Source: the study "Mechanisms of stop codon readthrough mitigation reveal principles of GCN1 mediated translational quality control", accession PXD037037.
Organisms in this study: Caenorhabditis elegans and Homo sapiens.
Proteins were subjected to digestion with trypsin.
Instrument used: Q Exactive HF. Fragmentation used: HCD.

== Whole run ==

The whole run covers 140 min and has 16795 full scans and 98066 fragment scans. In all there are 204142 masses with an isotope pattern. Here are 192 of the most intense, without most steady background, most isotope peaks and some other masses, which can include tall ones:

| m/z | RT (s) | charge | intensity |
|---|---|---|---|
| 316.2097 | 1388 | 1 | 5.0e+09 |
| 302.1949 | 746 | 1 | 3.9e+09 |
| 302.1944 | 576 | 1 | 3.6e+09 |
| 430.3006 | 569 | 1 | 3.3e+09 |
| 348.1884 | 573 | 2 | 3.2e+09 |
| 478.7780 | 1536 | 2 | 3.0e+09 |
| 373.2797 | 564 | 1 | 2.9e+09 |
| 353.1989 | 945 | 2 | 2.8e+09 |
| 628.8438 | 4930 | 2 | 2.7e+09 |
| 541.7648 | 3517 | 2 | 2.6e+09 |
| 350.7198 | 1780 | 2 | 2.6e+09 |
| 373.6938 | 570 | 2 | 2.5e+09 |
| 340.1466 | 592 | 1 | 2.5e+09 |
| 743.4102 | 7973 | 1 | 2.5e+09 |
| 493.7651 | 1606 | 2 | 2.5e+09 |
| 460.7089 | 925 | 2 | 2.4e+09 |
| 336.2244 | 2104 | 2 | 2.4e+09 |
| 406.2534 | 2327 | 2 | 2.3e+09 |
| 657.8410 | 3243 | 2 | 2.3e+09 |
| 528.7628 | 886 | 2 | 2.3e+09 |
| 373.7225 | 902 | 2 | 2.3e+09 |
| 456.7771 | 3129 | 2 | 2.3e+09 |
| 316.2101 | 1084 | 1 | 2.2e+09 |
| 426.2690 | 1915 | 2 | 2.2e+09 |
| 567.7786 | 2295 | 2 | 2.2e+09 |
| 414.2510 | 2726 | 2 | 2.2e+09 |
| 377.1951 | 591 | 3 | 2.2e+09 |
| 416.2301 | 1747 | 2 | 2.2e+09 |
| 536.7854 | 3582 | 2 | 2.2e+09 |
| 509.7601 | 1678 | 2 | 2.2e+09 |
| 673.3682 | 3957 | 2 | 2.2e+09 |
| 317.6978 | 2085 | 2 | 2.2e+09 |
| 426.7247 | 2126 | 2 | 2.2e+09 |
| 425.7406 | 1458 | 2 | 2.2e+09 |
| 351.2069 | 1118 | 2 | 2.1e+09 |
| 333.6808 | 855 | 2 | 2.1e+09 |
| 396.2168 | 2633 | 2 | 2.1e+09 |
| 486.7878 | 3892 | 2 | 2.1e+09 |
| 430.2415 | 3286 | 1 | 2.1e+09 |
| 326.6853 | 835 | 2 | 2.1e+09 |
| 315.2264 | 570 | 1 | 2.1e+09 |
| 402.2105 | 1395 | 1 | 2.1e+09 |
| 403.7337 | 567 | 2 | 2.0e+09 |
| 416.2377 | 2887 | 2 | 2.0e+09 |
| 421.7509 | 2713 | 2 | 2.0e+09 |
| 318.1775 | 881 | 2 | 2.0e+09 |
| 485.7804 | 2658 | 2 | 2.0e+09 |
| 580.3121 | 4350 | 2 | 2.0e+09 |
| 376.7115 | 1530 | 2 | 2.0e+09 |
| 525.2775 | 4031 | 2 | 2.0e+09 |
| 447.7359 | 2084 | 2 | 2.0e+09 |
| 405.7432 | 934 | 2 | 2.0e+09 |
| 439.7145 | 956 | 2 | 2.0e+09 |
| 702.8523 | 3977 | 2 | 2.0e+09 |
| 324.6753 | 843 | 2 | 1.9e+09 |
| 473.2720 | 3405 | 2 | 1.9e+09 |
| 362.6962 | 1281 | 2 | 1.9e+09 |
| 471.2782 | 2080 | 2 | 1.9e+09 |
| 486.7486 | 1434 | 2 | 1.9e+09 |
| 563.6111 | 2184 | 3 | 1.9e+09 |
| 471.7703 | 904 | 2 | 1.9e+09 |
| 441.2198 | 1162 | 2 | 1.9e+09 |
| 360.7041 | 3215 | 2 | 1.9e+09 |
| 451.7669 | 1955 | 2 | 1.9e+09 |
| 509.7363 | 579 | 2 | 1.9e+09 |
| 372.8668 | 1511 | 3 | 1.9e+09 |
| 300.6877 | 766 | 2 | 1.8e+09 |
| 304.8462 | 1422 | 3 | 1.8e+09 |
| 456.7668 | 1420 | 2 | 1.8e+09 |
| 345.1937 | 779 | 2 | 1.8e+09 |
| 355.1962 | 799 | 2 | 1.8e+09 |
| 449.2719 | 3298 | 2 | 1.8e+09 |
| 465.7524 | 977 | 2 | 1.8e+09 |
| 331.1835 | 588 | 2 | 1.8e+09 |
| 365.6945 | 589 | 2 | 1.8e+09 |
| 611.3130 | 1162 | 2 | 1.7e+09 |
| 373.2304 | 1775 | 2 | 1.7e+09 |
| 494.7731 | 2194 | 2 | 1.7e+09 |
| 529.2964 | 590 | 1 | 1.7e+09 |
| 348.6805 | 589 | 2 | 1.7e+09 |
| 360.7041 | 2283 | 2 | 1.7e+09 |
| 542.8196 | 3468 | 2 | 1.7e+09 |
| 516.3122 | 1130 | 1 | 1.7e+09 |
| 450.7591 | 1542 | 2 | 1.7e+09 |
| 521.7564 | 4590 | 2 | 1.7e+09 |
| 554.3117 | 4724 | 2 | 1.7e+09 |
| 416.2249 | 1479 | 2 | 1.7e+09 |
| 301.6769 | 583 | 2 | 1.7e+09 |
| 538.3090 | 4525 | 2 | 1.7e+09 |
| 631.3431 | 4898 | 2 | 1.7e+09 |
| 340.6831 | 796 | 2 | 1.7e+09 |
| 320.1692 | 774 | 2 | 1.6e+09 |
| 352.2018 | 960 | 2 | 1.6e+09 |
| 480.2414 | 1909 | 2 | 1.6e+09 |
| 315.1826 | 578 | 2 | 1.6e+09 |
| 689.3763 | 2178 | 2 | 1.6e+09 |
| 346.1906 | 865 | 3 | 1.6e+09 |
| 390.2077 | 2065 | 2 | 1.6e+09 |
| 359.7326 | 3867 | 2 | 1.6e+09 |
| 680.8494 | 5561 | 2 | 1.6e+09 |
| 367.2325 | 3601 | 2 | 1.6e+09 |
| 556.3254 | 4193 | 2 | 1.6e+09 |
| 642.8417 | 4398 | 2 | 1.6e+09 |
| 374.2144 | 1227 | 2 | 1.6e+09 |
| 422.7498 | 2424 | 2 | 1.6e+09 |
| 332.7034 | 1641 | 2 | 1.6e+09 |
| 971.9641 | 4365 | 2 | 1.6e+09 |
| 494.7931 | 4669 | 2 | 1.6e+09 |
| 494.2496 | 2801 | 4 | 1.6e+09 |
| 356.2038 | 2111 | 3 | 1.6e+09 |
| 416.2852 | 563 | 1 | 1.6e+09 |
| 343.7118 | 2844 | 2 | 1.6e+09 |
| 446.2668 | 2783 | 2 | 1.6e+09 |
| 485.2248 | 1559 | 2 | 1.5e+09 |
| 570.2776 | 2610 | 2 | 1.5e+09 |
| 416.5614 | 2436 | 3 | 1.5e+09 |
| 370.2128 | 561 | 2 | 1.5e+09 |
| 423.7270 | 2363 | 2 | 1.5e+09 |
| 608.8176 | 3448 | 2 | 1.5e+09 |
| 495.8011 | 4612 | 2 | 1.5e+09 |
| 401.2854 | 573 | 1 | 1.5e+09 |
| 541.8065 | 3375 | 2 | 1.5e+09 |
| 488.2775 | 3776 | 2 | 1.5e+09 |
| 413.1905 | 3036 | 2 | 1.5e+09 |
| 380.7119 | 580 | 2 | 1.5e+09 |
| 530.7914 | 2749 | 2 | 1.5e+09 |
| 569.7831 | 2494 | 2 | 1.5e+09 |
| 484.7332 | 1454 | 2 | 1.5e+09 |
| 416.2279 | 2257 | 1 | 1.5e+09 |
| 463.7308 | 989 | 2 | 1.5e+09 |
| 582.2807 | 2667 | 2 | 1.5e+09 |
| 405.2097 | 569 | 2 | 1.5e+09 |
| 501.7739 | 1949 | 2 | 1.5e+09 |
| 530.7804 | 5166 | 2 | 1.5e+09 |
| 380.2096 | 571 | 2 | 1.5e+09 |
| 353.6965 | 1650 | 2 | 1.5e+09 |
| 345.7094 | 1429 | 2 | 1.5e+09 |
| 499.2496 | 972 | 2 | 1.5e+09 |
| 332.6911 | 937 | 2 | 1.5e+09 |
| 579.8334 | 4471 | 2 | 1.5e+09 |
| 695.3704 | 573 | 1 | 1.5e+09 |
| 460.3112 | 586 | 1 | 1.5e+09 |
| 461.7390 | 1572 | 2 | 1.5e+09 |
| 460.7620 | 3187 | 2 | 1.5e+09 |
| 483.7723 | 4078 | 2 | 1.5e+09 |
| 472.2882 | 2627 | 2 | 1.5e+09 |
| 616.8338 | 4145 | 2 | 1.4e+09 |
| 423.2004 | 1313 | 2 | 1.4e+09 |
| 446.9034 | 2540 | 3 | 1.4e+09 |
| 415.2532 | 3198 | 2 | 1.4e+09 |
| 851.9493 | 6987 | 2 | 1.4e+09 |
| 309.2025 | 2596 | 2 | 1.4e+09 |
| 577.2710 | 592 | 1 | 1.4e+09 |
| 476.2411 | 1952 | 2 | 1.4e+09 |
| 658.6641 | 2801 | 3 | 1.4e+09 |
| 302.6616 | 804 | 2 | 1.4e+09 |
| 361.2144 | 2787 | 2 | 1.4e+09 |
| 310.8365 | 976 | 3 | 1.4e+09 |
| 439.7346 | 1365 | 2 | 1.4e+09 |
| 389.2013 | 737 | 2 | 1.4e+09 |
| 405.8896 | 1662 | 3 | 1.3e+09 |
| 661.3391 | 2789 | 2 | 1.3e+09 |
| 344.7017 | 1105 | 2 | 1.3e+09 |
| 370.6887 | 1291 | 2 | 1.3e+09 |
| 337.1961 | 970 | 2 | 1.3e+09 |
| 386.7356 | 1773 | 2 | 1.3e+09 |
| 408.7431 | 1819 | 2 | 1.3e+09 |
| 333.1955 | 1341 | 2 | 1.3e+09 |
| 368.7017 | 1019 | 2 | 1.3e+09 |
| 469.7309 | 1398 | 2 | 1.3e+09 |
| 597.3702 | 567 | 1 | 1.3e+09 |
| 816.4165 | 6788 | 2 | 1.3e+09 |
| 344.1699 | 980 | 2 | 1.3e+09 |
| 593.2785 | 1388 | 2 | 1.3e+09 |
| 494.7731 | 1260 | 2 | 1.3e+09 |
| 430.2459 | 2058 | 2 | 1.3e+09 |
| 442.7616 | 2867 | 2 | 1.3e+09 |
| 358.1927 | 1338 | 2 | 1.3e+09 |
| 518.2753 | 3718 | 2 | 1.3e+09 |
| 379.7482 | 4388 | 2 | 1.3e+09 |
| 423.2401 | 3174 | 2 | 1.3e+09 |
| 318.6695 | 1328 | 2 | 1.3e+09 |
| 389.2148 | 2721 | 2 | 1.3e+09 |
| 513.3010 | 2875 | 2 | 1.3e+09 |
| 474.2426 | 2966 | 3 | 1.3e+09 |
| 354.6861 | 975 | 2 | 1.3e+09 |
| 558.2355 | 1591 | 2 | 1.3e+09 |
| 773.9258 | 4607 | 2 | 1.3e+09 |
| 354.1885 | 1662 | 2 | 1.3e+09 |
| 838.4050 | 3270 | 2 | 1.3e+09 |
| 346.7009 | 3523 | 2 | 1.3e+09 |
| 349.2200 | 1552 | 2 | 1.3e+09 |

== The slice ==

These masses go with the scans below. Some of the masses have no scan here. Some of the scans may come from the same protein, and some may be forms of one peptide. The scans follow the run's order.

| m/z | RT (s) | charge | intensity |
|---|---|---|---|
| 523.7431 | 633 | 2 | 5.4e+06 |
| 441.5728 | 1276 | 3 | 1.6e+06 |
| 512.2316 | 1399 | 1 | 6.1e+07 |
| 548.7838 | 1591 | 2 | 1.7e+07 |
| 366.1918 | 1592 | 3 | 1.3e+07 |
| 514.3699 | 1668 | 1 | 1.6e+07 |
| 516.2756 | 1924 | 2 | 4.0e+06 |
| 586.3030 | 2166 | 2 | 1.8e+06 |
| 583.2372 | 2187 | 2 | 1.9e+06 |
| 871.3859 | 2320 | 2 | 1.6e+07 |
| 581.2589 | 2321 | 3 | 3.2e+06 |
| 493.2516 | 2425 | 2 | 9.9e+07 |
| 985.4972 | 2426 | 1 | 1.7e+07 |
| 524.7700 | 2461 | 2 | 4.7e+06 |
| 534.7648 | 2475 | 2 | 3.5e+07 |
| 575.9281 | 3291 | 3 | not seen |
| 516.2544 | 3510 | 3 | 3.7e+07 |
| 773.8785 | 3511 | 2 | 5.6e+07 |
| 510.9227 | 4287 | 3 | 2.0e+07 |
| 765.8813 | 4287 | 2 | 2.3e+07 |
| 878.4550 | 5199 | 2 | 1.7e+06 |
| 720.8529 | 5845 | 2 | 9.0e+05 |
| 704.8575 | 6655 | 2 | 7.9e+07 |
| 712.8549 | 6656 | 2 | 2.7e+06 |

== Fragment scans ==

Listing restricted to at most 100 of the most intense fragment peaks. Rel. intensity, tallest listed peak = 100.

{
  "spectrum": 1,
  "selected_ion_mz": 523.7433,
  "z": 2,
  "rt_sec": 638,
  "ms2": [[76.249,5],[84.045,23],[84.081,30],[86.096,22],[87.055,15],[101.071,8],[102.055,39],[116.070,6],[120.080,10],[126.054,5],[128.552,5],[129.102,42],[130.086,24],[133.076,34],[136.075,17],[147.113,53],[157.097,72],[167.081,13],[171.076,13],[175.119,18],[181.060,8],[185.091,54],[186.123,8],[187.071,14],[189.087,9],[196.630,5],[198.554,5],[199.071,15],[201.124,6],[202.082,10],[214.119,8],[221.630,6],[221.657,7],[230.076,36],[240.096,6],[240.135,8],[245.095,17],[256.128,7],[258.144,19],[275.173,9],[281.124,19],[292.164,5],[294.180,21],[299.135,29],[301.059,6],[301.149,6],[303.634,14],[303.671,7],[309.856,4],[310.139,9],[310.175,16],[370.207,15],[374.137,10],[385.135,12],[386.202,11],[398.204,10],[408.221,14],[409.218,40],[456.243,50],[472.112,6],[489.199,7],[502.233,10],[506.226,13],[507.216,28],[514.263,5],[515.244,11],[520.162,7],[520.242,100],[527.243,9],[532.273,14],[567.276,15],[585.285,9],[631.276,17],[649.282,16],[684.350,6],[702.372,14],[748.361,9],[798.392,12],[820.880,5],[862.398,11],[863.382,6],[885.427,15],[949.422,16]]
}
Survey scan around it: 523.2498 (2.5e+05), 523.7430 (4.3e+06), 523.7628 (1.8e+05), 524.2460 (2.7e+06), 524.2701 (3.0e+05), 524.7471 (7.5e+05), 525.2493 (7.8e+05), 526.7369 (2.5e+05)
Suggested sequence: PSNVEPM(+15.99)EK [confident]
What each peak is: Imm-E-H2O (84.05), Imm-K-NH3 (84.08), Imm-N (87.06), Imm-E (102.06), y1-H2O (129.10), y1-NH3 (130.09), y1 (147.11), a2 (157.10), b2-H2O (167.08), b2 (185.09), y2-H2O (258.14), b3-H2O (281.12), b3 (299.14), SNV internal (301.15), a4 (370.21), EPM(+15.99) internal (374.14), b4 (398.20), y4-CH4SO (456.24), y4-H2O (502.23), y4 (520.24), b5 (527.24), y5-CH4SO (585.29), y5-H2O (631.28), y5 (649.28), y6-CH4SO (684.35), y6 (748.36), y7-CH4SO (798.39), y7 (862.40), y8-CH4SO (885.43), y8 (949.42)

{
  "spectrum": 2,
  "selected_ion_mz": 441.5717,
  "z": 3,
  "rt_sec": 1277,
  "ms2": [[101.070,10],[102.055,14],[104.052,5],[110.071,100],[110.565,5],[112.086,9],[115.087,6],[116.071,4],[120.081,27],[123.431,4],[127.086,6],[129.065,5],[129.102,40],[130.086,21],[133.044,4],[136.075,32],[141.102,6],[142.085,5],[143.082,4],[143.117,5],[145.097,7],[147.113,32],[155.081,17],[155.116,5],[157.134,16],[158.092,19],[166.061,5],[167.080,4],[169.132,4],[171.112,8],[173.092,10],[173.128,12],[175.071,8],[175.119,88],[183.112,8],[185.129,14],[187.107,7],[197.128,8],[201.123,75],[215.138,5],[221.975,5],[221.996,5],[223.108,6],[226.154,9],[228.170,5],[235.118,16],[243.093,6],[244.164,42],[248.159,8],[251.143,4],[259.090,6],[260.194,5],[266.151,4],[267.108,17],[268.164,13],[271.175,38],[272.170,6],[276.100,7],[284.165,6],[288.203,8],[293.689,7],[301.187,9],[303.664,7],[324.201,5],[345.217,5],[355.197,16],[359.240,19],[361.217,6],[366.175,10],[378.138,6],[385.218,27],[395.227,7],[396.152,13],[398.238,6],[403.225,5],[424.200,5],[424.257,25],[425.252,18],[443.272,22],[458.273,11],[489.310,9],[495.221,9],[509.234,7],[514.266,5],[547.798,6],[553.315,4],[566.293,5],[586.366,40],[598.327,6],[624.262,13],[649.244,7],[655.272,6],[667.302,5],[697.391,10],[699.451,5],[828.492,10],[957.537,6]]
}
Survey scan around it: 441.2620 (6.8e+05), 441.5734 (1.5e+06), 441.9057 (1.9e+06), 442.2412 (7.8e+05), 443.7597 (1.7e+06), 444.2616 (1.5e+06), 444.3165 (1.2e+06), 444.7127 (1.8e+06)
Suggested sequence: DIHEELPK(+58.01)RK [likely]
What each peak is: Imm-E (102.06), Imm-H (110.07), Imm-R-NH3 (112.09), y1-H2O (129.10), y1-NH3 (130.09), y1 (147.11), a2 (201.12), y4^2 (293.69), b3 (366.18), HEE-H2O internal (378.14), HEE internal (396.15), y3 (489.31), b4 (495.22), IHEE internal (509.23), y8^2 (547.80), y4 (586.37), b5 (624.26), y5 (699.45), y6 (828.49), y7 (957.54)

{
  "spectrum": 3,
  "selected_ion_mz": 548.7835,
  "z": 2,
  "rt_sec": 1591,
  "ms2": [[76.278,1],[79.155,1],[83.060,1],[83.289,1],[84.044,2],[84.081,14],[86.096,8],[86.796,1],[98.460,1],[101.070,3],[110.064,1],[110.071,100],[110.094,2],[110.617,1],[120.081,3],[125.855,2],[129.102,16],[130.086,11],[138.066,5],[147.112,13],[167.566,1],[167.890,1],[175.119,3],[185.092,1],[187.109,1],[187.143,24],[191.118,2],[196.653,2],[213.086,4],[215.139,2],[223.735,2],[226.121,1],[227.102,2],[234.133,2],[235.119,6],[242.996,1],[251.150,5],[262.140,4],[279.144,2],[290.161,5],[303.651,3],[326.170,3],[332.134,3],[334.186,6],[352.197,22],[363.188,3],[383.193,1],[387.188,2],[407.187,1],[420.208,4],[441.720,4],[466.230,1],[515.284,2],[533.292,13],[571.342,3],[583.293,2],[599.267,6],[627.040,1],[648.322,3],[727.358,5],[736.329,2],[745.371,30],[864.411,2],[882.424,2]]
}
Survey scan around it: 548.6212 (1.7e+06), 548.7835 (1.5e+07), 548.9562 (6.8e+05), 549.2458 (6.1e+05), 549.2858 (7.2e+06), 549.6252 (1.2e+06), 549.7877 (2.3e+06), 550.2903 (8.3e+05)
Suggested sequence: TLHPDLGTDK [confident]
What each peak is: Imm-K-NH3 (84.08), Imm-L/I (86.10), Imm-H (110.07), y1-H2O (129.10), y1-NH3 (130.09), y1 (147.11), PD-CO internal (185.09), a2 (187.14), PD internal (213.09), b2 (215.14), HP internal (235.12), LH internal (251.15), y2 (262.14), PDL internal (326.17), b3-H2O (334.19), b3 (352.20), y3 (363.19), PDLG internal (383.19), DLGT internal (387.19), y4 (420.21), y8^2 (441.72), y5-H2O (515.28), y5 (533.29), PDLGTD internal (599.27), y6 (648.32), y7-H2O (727.36), y7 (745.37), y8 (882.42)

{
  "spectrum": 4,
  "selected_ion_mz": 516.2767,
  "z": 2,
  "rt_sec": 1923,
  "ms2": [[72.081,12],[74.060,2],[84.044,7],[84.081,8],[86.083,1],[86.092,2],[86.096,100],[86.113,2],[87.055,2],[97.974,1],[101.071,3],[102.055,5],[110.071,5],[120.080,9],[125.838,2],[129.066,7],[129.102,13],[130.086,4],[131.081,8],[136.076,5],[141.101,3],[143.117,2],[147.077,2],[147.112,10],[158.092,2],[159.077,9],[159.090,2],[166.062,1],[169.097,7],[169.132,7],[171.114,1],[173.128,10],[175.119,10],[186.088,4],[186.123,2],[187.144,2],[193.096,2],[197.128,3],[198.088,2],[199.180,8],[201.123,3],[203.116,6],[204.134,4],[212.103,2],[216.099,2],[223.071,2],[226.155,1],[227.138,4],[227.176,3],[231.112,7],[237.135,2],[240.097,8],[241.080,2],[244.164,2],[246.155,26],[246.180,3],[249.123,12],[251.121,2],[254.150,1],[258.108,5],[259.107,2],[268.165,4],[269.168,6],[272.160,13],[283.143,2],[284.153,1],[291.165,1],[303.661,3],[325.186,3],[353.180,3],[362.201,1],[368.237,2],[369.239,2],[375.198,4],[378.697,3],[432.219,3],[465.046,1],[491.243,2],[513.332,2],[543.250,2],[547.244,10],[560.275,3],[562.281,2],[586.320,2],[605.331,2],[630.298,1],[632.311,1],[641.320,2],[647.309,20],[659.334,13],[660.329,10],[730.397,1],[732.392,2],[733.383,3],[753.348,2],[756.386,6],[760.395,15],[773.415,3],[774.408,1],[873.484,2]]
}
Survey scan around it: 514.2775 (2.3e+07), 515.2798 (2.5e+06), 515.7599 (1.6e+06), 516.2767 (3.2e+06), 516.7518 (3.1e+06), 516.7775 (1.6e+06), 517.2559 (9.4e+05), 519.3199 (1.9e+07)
Suggested sequence: SAILSQADAR [confident]
What each peak is: Imm-Q-NH3 (84.04), Imm-L/I (86.10), Imm-Q (101.07), a2 (131.08), y1-NH3 (158.09), b2 (159.08), y1 (175.12), a3 (244.16), y2 (246.16), b3-H2O (254.15), ADA internal (258.11), b3 (272.16), y4 (432.22), y5-NH3 (543.25), y5 (560.28), y6 (647.31), y7 (760.40), y8 (873.48)

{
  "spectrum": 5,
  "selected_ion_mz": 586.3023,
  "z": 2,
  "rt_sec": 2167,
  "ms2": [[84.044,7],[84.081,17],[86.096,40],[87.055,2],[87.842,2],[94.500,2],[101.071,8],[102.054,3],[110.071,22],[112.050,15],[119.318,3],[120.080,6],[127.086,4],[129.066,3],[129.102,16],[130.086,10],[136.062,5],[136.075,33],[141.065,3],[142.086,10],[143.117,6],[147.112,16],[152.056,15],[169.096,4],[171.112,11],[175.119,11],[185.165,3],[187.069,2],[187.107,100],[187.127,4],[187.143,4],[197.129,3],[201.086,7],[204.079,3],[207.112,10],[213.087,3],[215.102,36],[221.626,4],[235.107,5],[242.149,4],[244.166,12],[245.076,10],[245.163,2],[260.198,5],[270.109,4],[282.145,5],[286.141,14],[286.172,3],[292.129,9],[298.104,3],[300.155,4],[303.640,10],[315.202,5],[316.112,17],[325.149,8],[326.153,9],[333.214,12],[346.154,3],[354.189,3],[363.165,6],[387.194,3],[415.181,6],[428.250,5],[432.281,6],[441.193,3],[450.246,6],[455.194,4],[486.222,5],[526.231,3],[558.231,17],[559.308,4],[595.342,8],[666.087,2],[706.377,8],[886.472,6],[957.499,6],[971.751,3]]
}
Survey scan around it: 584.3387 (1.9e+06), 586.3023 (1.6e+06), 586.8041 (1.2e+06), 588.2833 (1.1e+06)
Suggested sequence: DVAYQYVK(+58.01)K [likely]
What each peak is: Imm-Q-NH3 (84.04), Imm-K-NH3 (84.08), Imm-Q (101.07), y1-H2O (129.10), y1-NH3 (130.09), Imm-Y (136.08), y1 (147.11), a2 (187.11), b2 (215.10), b3 (286.14), y2-H2O (315.20), y2 (333.21), AYQ internal (363.17), y3 (432.28), YQY internal (455.19), AYQY internal (526.23), y4 (595.34), y5-NH3 (706.38), y6 (886.47), y7 (957.50)

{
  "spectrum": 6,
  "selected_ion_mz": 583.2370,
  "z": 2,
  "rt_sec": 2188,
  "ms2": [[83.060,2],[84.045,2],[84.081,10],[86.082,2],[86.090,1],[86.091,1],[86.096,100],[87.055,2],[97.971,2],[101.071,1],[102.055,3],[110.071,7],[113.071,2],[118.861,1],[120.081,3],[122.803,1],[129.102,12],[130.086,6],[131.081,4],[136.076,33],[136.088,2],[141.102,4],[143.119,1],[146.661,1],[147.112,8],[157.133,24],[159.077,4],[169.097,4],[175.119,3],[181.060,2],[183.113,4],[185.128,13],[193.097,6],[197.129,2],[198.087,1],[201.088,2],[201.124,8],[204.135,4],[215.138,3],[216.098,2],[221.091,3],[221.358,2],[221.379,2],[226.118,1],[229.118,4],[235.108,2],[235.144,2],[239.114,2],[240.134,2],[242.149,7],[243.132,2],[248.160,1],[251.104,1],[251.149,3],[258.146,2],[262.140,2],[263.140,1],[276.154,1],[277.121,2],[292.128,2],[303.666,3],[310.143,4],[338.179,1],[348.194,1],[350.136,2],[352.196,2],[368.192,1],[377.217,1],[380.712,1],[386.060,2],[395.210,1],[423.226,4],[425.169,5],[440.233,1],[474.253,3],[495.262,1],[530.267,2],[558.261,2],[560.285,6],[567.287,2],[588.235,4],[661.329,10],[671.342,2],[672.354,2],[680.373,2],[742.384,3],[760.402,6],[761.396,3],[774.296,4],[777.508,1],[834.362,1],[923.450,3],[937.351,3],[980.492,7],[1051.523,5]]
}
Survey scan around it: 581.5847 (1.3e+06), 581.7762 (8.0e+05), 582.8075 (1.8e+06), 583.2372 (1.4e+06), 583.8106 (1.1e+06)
Suggested sequence: IDYGEYM(+31.99)DK [likely]
What each peak is: Imm-E-H2O (84.05), Imm-K-NH3 (84.08), Imm-L/I (86.10), Imm-E (102.06), y1-H2O (129.10), y1-NH3 (130.09), Imm-Y (136.08), y1 (147.11), YG-CO internal (193.10), a2 (201.12), YG internal (221.09), b2 (229.12), y2 (262.14), y5-H2O^2 (350.14), y3 (425.17), y4 (588.24), y6 (774.30), y7 (937.35)

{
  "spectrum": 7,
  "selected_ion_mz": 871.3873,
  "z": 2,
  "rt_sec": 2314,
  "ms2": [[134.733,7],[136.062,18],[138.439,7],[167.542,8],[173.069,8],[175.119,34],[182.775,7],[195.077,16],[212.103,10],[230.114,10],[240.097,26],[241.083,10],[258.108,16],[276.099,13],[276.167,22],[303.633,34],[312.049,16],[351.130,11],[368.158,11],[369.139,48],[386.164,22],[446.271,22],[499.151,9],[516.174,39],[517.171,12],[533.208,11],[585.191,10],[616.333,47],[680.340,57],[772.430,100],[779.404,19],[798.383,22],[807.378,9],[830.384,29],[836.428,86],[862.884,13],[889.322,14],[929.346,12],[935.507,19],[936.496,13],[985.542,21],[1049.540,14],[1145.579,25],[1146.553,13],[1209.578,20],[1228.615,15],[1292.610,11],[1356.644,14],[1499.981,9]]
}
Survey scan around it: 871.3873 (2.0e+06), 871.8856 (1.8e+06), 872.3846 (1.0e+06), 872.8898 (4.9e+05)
Suggested sequence: QEQM(+15.99)C(+57.02)NVGVSM(+15.99)GLTR [confident]
What each peak is: y1 (175.12), a2 (230.11), b2-H2O (240.10), b2-NH3 (241.08), b2 (258.11), QM(+15.99) internal (276.10), y2 (276.17), b3-H2O (368.16), b3-NH3 (369.14), b3 (386.16), y4 (446.27), b4-NH3 (516.17), b4 (533.21), y6 (680.34), y8-CH4SO (772.43), y7 (779.40), y8 (836.43), prec-NH3^2 (862.88), b7-NH3 (889.32), y9 (935.51), y10-CH4SO (985.54), y10 (1049.54), y11-CH4SO (1145.58), y11 (1209.58), y12-CH4SO (1292.61)

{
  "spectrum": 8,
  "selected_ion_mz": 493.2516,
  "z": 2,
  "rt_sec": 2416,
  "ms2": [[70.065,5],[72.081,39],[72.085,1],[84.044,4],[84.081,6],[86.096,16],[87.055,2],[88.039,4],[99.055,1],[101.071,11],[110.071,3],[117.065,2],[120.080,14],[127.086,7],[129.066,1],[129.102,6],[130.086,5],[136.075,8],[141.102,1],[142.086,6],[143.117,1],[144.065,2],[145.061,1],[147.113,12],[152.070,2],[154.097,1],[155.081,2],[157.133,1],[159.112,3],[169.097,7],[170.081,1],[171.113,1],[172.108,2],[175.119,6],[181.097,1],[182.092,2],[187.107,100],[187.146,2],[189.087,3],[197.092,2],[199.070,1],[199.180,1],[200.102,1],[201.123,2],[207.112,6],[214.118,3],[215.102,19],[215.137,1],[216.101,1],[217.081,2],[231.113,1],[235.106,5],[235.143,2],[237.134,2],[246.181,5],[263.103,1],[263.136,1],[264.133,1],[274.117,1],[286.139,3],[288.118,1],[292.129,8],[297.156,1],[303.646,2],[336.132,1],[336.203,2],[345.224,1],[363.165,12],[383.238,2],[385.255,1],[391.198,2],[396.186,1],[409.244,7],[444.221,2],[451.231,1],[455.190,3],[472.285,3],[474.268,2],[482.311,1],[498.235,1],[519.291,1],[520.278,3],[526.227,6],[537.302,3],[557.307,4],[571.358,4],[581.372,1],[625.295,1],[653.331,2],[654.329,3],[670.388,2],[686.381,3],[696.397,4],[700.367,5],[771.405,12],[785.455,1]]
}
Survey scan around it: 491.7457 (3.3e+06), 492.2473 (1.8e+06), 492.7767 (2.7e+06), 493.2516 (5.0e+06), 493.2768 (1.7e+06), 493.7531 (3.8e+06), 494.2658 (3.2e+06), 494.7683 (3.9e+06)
Suggested sequence: DVAYQYVK [confident]
What each peak is: Imm-V (72.08), Imm-Q-NH3 (84.04), Imm-K-NH3 (84.08), a1 (88.04), Imm-Q (101.07), y1-H2O (129.10), y1-NH3 (130.09), Imm-Y (136.08), VA-CO internal (143.12), y1 (147.11), VA internal (171.11), a2 (187.11), b2-H2O (197.09), AY-CO internal (207.11), b2 (215.10), AY internal (235.11), y2 (246.18), YQ-CO internal (264.13), b3 (286.14), YQ internal (292.13), AYQ internal (363.17), QYV internal (391.20), y3 (409.24), YQY internal (455.19), y4-H2O (519.29), y4-NH3 (520.28), AYQY internal (526.23), y4 (537.30), y5 (700.37), y6 (771.41)

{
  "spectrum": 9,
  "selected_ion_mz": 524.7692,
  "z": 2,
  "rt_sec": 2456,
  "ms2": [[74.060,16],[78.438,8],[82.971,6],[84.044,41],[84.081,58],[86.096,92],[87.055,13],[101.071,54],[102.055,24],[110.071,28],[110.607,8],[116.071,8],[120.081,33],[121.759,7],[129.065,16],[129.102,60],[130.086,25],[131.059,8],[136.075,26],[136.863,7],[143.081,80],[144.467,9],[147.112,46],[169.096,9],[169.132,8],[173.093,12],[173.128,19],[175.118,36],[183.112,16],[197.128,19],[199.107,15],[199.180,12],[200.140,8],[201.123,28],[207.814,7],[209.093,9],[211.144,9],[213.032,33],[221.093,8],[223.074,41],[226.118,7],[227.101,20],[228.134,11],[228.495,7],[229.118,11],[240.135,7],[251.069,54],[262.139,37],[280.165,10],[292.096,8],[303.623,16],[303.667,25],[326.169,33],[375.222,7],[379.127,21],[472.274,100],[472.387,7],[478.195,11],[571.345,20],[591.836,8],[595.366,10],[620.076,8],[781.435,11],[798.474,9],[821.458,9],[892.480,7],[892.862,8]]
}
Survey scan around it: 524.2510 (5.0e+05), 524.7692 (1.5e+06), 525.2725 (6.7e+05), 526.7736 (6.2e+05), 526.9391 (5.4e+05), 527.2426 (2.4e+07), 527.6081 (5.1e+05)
Suggested sequence: SM(+31.99)QVVPLDK [probable]
What each peak is: Imm-Q-NH3 (84.04), Imm-K-NH3 (84.08), Imm-L/I (86.10), Imm-Q (101.07), y1-H2O (129.10), y1-NH3 (130.09), y1 (147.11), a2 (223.07), b2 (251.07), y2 (262.14), PLD internal (326.17), y3 (375.22), b3 (379.13), y4 (472.27), b4 (478.20), y5 (571.35), y7-NH3 (781.44), y7 (798.47)

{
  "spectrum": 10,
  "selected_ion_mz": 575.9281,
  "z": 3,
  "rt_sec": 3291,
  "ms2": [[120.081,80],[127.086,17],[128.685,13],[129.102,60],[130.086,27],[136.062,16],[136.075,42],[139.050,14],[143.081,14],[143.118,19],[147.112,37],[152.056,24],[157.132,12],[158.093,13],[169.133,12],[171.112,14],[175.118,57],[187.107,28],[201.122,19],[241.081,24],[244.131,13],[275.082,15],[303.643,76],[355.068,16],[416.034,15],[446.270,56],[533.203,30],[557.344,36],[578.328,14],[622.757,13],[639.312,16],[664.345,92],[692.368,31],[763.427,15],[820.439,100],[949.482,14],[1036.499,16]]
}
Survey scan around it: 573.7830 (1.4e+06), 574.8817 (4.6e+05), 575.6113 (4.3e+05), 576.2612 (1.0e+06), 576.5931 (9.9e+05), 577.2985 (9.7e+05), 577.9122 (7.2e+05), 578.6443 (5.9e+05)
Against scan 7, this peptide measures about 16.00 Da lighter. Shared peaks include that scan's b4, y1 and y4. Moved by the same mass: scan 7's y6 to 664.35, y8 to 820.44.
Suggested sequence: QEQM(+15.99)C(+57.02)NVGVSMGLTR [probable]
What each peak is: y1-NH3 (158.09), y1 (175.12), b2-NH3 (241.08), GVS internal (244.13), y4 (446.27), b4 (533.20), y6 (664.35), y7 (763.43), y8 (820.44)

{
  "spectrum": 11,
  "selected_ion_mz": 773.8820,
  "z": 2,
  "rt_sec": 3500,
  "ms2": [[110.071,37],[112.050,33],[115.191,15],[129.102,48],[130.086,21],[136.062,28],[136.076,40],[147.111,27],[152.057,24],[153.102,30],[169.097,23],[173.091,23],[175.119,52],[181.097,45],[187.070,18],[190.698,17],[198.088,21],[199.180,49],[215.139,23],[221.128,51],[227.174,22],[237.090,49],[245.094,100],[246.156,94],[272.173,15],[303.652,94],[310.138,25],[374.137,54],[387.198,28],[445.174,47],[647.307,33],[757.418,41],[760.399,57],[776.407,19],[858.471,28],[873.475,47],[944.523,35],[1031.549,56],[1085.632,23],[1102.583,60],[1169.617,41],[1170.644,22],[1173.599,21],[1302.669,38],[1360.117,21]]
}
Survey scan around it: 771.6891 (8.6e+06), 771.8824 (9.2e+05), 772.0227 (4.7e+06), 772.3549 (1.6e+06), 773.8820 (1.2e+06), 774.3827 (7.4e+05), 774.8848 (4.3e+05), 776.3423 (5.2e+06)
Compared with scan 4, this peptide measures about 515.21 Da heavier. The peaks in common include that scan's y1, y2, y6, y7 and y8.
Suggested sequence: PM(+15.99)EAASAILSQADAR [confident]
What each peak is: y1 (175.12), b2-CH4SO (181.10), AD internal (187.07), IL-CO internal (199.18), IL internal (227.17), b2 (245.09), y2 (246.16), b3-CH4SO (310.14), b3 (374.14), b4 (445.17), y6 (647.31), y7 (760.40), y8 (873.48), y9 (944.52), y10 (1031.55), y11 (1102.58), y12 (1173.60), y13 (1302.67)

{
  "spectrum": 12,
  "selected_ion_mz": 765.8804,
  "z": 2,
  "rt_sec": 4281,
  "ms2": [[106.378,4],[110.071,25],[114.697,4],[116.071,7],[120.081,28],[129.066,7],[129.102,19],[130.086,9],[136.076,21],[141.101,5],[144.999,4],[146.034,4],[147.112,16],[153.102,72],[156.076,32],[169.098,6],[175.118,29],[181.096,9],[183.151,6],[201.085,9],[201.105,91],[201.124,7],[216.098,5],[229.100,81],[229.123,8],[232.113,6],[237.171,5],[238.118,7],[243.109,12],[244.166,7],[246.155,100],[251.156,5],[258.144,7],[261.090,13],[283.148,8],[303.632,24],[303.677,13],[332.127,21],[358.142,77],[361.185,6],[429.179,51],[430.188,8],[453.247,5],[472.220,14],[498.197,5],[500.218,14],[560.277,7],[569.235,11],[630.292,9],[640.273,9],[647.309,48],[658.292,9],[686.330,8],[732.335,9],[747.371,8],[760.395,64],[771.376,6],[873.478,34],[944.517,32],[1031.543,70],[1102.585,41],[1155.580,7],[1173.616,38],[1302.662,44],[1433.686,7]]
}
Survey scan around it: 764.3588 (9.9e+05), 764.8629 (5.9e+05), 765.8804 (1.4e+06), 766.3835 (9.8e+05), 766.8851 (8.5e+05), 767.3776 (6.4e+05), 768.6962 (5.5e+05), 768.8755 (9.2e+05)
Compared with scan 11, the neutral mass is about 16.00 Da lighter. Shared peaks include that scan's y6, y7, y8, y9, y10, y11, y12 and y13. Moved by the same mass: scan 11's b3 to 358.14, b4 to 429.18.
Suggested sequence: PMEAASAILSQADAR [confident]
What each peak is: y1 (175.12), EA internal (201.09), a2 (201.11), LS internal (201.12), SQ internal (216.10), b2 (229.10), y2 (246.16), ME internal (261.09), MEA internal (332.13), b3 (358.14), y3 (361.19), b4 (429.18), a5 (472.22), b5 (500.22), y5 (560.28), b6-H2O (569.24), a7 (630.29), b7-H2O (640.27), y6 (647.31), b7 (658.29), y7 (760.40), b8 (771.38), y8 (873.48), y9 (944.52), y10 (1031.54), y11 (1102.59), y12 (1173.62), y13 (1302.66), y14 (1433.69)

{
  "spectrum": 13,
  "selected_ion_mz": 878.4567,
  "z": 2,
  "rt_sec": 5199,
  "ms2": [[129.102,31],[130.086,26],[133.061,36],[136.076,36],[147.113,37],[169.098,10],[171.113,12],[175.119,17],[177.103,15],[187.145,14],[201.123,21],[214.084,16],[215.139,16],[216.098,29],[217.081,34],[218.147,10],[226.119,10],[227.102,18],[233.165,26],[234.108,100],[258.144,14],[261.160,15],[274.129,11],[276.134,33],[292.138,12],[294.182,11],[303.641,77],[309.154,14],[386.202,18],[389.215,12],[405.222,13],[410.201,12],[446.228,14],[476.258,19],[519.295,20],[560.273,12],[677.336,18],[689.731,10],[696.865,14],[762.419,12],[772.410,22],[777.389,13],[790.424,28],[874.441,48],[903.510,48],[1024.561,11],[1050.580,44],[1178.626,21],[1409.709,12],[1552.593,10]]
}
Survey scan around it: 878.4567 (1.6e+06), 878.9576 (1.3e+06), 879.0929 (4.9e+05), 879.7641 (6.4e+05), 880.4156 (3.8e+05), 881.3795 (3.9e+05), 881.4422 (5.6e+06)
Suggested sequence: GPHLANSILFQSSGLTN [confident]
What each peak is: y1 (133.06), GL internal (171.11), LT-CO internal (187.15), SI internal (201.12), LT internal (215.14), y2-H2O (216.10), y2-NH3 (217.08), LF-CO internal (233.17), y2 (234.11), SGL internal (258.14), LF internal (261.16), b3-H2O (274.13), FQ internal (276.13), b3 (292.14), y4-H2O (386.20), LFQ internal (389.22), b4 (405.22), b5 (476.26), y6-H2O (560.27), b7 (677.34), b8-H2O (772.41), b8 (790.42), b9 (903.51), b10 (1050.58), b11 (1178.63), b14 (1409.71)

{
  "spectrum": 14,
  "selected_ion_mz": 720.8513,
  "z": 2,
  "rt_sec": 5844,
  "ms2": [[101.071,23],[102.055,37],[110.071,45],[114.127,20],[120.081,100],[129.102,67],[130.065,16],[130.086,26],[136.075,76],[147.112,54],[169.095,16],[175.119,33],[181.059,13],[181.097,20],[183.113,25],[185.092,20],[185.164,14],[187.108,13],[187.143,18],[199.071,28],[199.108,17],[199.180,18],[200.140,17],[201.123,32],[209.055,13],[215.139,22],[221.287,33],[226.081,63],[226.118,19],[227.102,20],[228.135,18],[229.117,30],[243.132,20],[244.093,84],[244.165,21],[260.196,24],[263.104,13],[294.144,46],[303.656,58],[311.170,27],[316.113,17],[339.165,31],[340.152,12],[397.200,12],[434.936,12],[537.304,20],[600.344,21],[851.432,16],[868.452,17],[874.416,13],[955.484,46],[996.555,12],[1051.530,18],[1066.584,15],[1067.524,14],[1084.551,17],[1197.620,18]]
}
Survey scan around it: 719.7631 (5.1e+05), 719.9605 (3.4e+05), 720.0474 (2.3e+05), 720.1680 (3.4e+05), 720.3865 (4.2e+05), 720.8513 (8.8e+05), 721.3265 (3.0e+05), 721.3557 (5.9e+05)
Suggested sequence: ENLESW(+31.99)LNYLK [probable]
What each peak is: a1 (102.06), y1-H2O (129.10), y1-NH3 (130.09), Imm-Y (136.08), y1 (147.11), b2-H2O (226.08), b2 (244.09), y2 (260.20), b3-H2O (339.17), b3-NH3 (340.15), y4 (537.30), y6-NH3 (851.43), y6 (868.45), y7 (955.48), y8-NH3 (1067.52), y8 (1084.55), y9 (1197.62)

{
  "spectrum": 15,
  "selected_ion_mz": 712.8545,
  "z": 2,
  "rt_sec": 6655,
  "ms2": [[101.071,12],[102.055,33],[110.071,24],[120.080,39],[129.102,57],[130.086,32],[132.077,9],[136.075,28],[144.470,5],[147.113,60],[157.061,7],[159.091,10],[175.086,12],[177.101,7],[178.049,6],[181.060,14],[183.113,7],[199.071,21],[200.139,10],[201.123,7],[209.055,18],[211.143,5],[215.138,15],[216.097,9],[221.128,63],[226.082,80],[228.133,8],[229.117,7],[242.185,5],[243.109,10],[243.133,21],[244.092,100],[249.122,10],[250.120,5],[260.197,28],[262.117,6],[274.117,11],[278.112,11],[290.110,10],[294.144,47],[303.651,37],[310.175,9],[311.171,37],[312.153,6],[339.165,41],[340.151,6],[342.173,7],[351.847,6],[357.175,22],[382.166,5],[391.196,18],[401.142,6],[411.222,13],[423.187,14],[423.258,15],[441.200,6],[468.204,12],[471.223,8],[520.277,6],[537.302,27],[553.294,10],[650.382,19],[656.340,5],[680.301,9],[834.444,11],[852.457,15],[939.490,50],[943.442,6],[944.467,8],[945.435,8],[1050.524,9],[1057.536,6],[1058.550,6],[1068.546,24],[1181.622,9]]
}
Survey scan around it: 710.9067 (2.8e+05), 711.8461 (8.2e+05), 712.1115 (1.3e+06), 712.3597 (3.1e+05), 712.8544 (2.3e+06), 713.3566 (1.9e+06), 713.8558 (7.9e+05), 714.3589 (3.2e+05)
Against scan 14, this peptide measures about 15.99 Da lighter. The peaks in common include that scan's b2, y1, y2 and y4. Moved by the same mass: that scan's y6 to 852.46, y7 to 939.49, y8 to 1068.55, y9 to 1181.62.
Suggested sequence: ENLESW(+15.99)LNYLK [probable]
What each peak is: a1 (102.06), y1-H2O (129.10), y1-NH3 (130.09), Imm-Y (136.08), y1 (147.11), Imm-W (159.09), NL-CO internal (200.14), LE-CO internal (215.14), a2 (216.10), b2-H2O (226.08), NL internal (228.13), y2-H2O (242.19), LE internal (243.13), b2 (244.09), y2 (260.20), NY internal (278.11), b3-H2O (339.17), b3-NH3 (340.15), b3 (357.18), LNY internal (391.20), y3 (423.26), b4-H2O (468.20), y4-NH3 (520.28), y4 (537.30), y5 (650.38), y6 (852.46), y7 (939.49), y8-H2O (1050.52), y8 (1068.55), y9 (1181.62)

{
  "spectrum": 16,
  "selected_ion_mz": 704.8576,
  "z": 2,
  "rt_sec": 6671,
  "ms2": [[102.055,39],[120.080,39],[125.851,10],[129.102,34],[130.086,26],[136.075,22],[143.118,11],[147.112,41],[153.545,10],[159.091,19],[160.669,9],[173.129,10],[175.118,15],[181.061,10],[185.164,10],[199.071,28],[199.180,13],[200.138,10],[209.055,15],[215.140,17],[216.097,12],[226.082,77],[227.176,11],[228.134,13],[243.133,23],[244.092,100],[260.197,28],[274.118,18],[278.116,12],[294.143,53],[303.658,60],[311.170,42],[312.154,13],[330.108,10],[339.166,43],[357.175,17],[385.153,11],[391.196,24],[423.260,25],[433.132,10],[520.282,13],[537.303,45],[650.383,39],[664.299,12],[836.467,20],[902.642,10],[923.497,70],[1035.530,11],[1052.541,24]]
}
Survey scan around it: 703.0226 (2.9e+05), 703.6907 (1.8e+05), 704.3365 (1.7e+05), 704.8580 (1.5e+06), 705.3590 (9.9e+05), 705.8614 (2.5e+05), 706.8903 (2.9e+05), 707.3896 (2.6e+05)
Relative to scan 15, this peptide measures about 15.99 Da lighter. The peaks in common include scan 15's b2, b3, y1, y2, y3, y4 and y5. Shifted by that mass: that scan's y6 to 836.47, y7 to 923.50, y8 to 1052.54.
Suggested sequence: ENLESWLNYLK [confident]
What each peak is: a1 (102.06), y1-H2O (129.10), y1-NH3 (130.09), Imm-Y (136.08), y1 (147.11), Imm-W (159.09), NL-CO internal (200.14), LE-CO internal (215.14), a2 (216.10), b2-H2O (226.08), NL internal (228.13), LE internal (243.13), b2 (244.09), y2 (260.20), SW internal (274.12), NY internal (278.12), b3-H2O (339.17), b3 (357.18), LNY internal (391.20), y3 (423.26), y4 (537.30), y5 (650.38), y6 (836.47), y7 (923.50), y8 (1052.54)

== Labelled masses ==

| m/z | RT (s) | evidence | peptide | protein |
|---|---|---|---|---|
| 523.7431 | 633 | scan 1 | PSNVEPM(+15.99)EK | GNL3 |
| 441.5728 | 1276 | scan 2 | DIHEELPK(+58.01)RK (uncertain) | GNL3, if the peptide is right |
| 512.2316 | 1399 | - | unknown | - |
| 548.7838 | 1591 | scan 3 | TLHPDLGTDK | LDHA |
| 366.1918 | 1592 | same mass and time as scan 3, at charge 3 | TLHPDLGTDK | LDHA |
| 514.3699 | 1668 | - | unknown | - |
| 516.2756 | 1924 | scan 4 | SAILSQADAR | GNL3 |
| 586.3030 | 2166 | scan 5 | DVAYQYVK(+58.01)K (uncertain) | SSBP1, if the peptide is right |
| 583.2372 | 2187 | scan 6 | IDYGEYM(+31.99)DK (uncertain) | SSBP1, if the peptide is right |
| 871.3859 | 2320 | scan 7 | QEQM(+15.99)C(+57.02)NVGVSM(+15.99)GLTR | GNL3 |
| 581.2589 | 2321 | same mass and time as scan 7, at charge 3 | QEQM(+15.99)C(+57.02)NVGVSM(+15.99)GLTR | GNL3 |
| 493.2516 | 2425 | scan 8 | DVAYQYVK | SSBP1 |
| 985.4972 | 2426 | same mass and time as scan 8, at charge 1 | DVAYQYVK | SSBP1 |
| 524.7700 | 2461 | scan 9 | SM(+31.99)QVVPLDK | GNL3 |
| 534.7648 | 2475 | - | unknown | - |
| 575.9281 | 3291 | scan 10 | QEQM(+15.99)C(+57.02)NVGVSMGLTR | GNL3 |
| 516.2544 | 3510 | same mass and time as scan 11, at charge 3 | PM(+15.99)EAASAILSQADAR | GNL3 |
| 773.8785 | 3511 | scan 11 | PM(+15.99)EAASAILSQADAR | GNL3 |
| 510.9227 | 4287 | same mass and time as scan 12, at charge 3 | PMEAASAILSQADAR | GNL3 |
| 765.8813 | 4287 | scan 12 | PMEAASAILSQADAR | GNL3 |
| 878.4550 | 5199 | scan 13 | GPHLANSILFQSSGLTN | GNL3 |
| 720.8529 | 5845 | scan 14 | ENLESW(+31.99)LNYLK | GNL3 |
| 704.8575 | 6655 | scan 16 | ENLESWLNYLK | GNL3 |
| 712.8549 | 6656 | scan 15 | ENLESW(+15.99)LNYLK | GNL3 |

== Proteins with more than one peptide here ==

- Scans 1, 4, 7, 9, 10, 11, 12, 13, 14, 15 and 16: 7 peptides of Guanine nucleotide-binding protein-like 3 (GNL3, Q9BVP2, Homo sapiens). These scans cover residues 100-108, 186-196, 276-299, 333-347 and 445-461 of its 549 residues. Scan 2 may belong here too.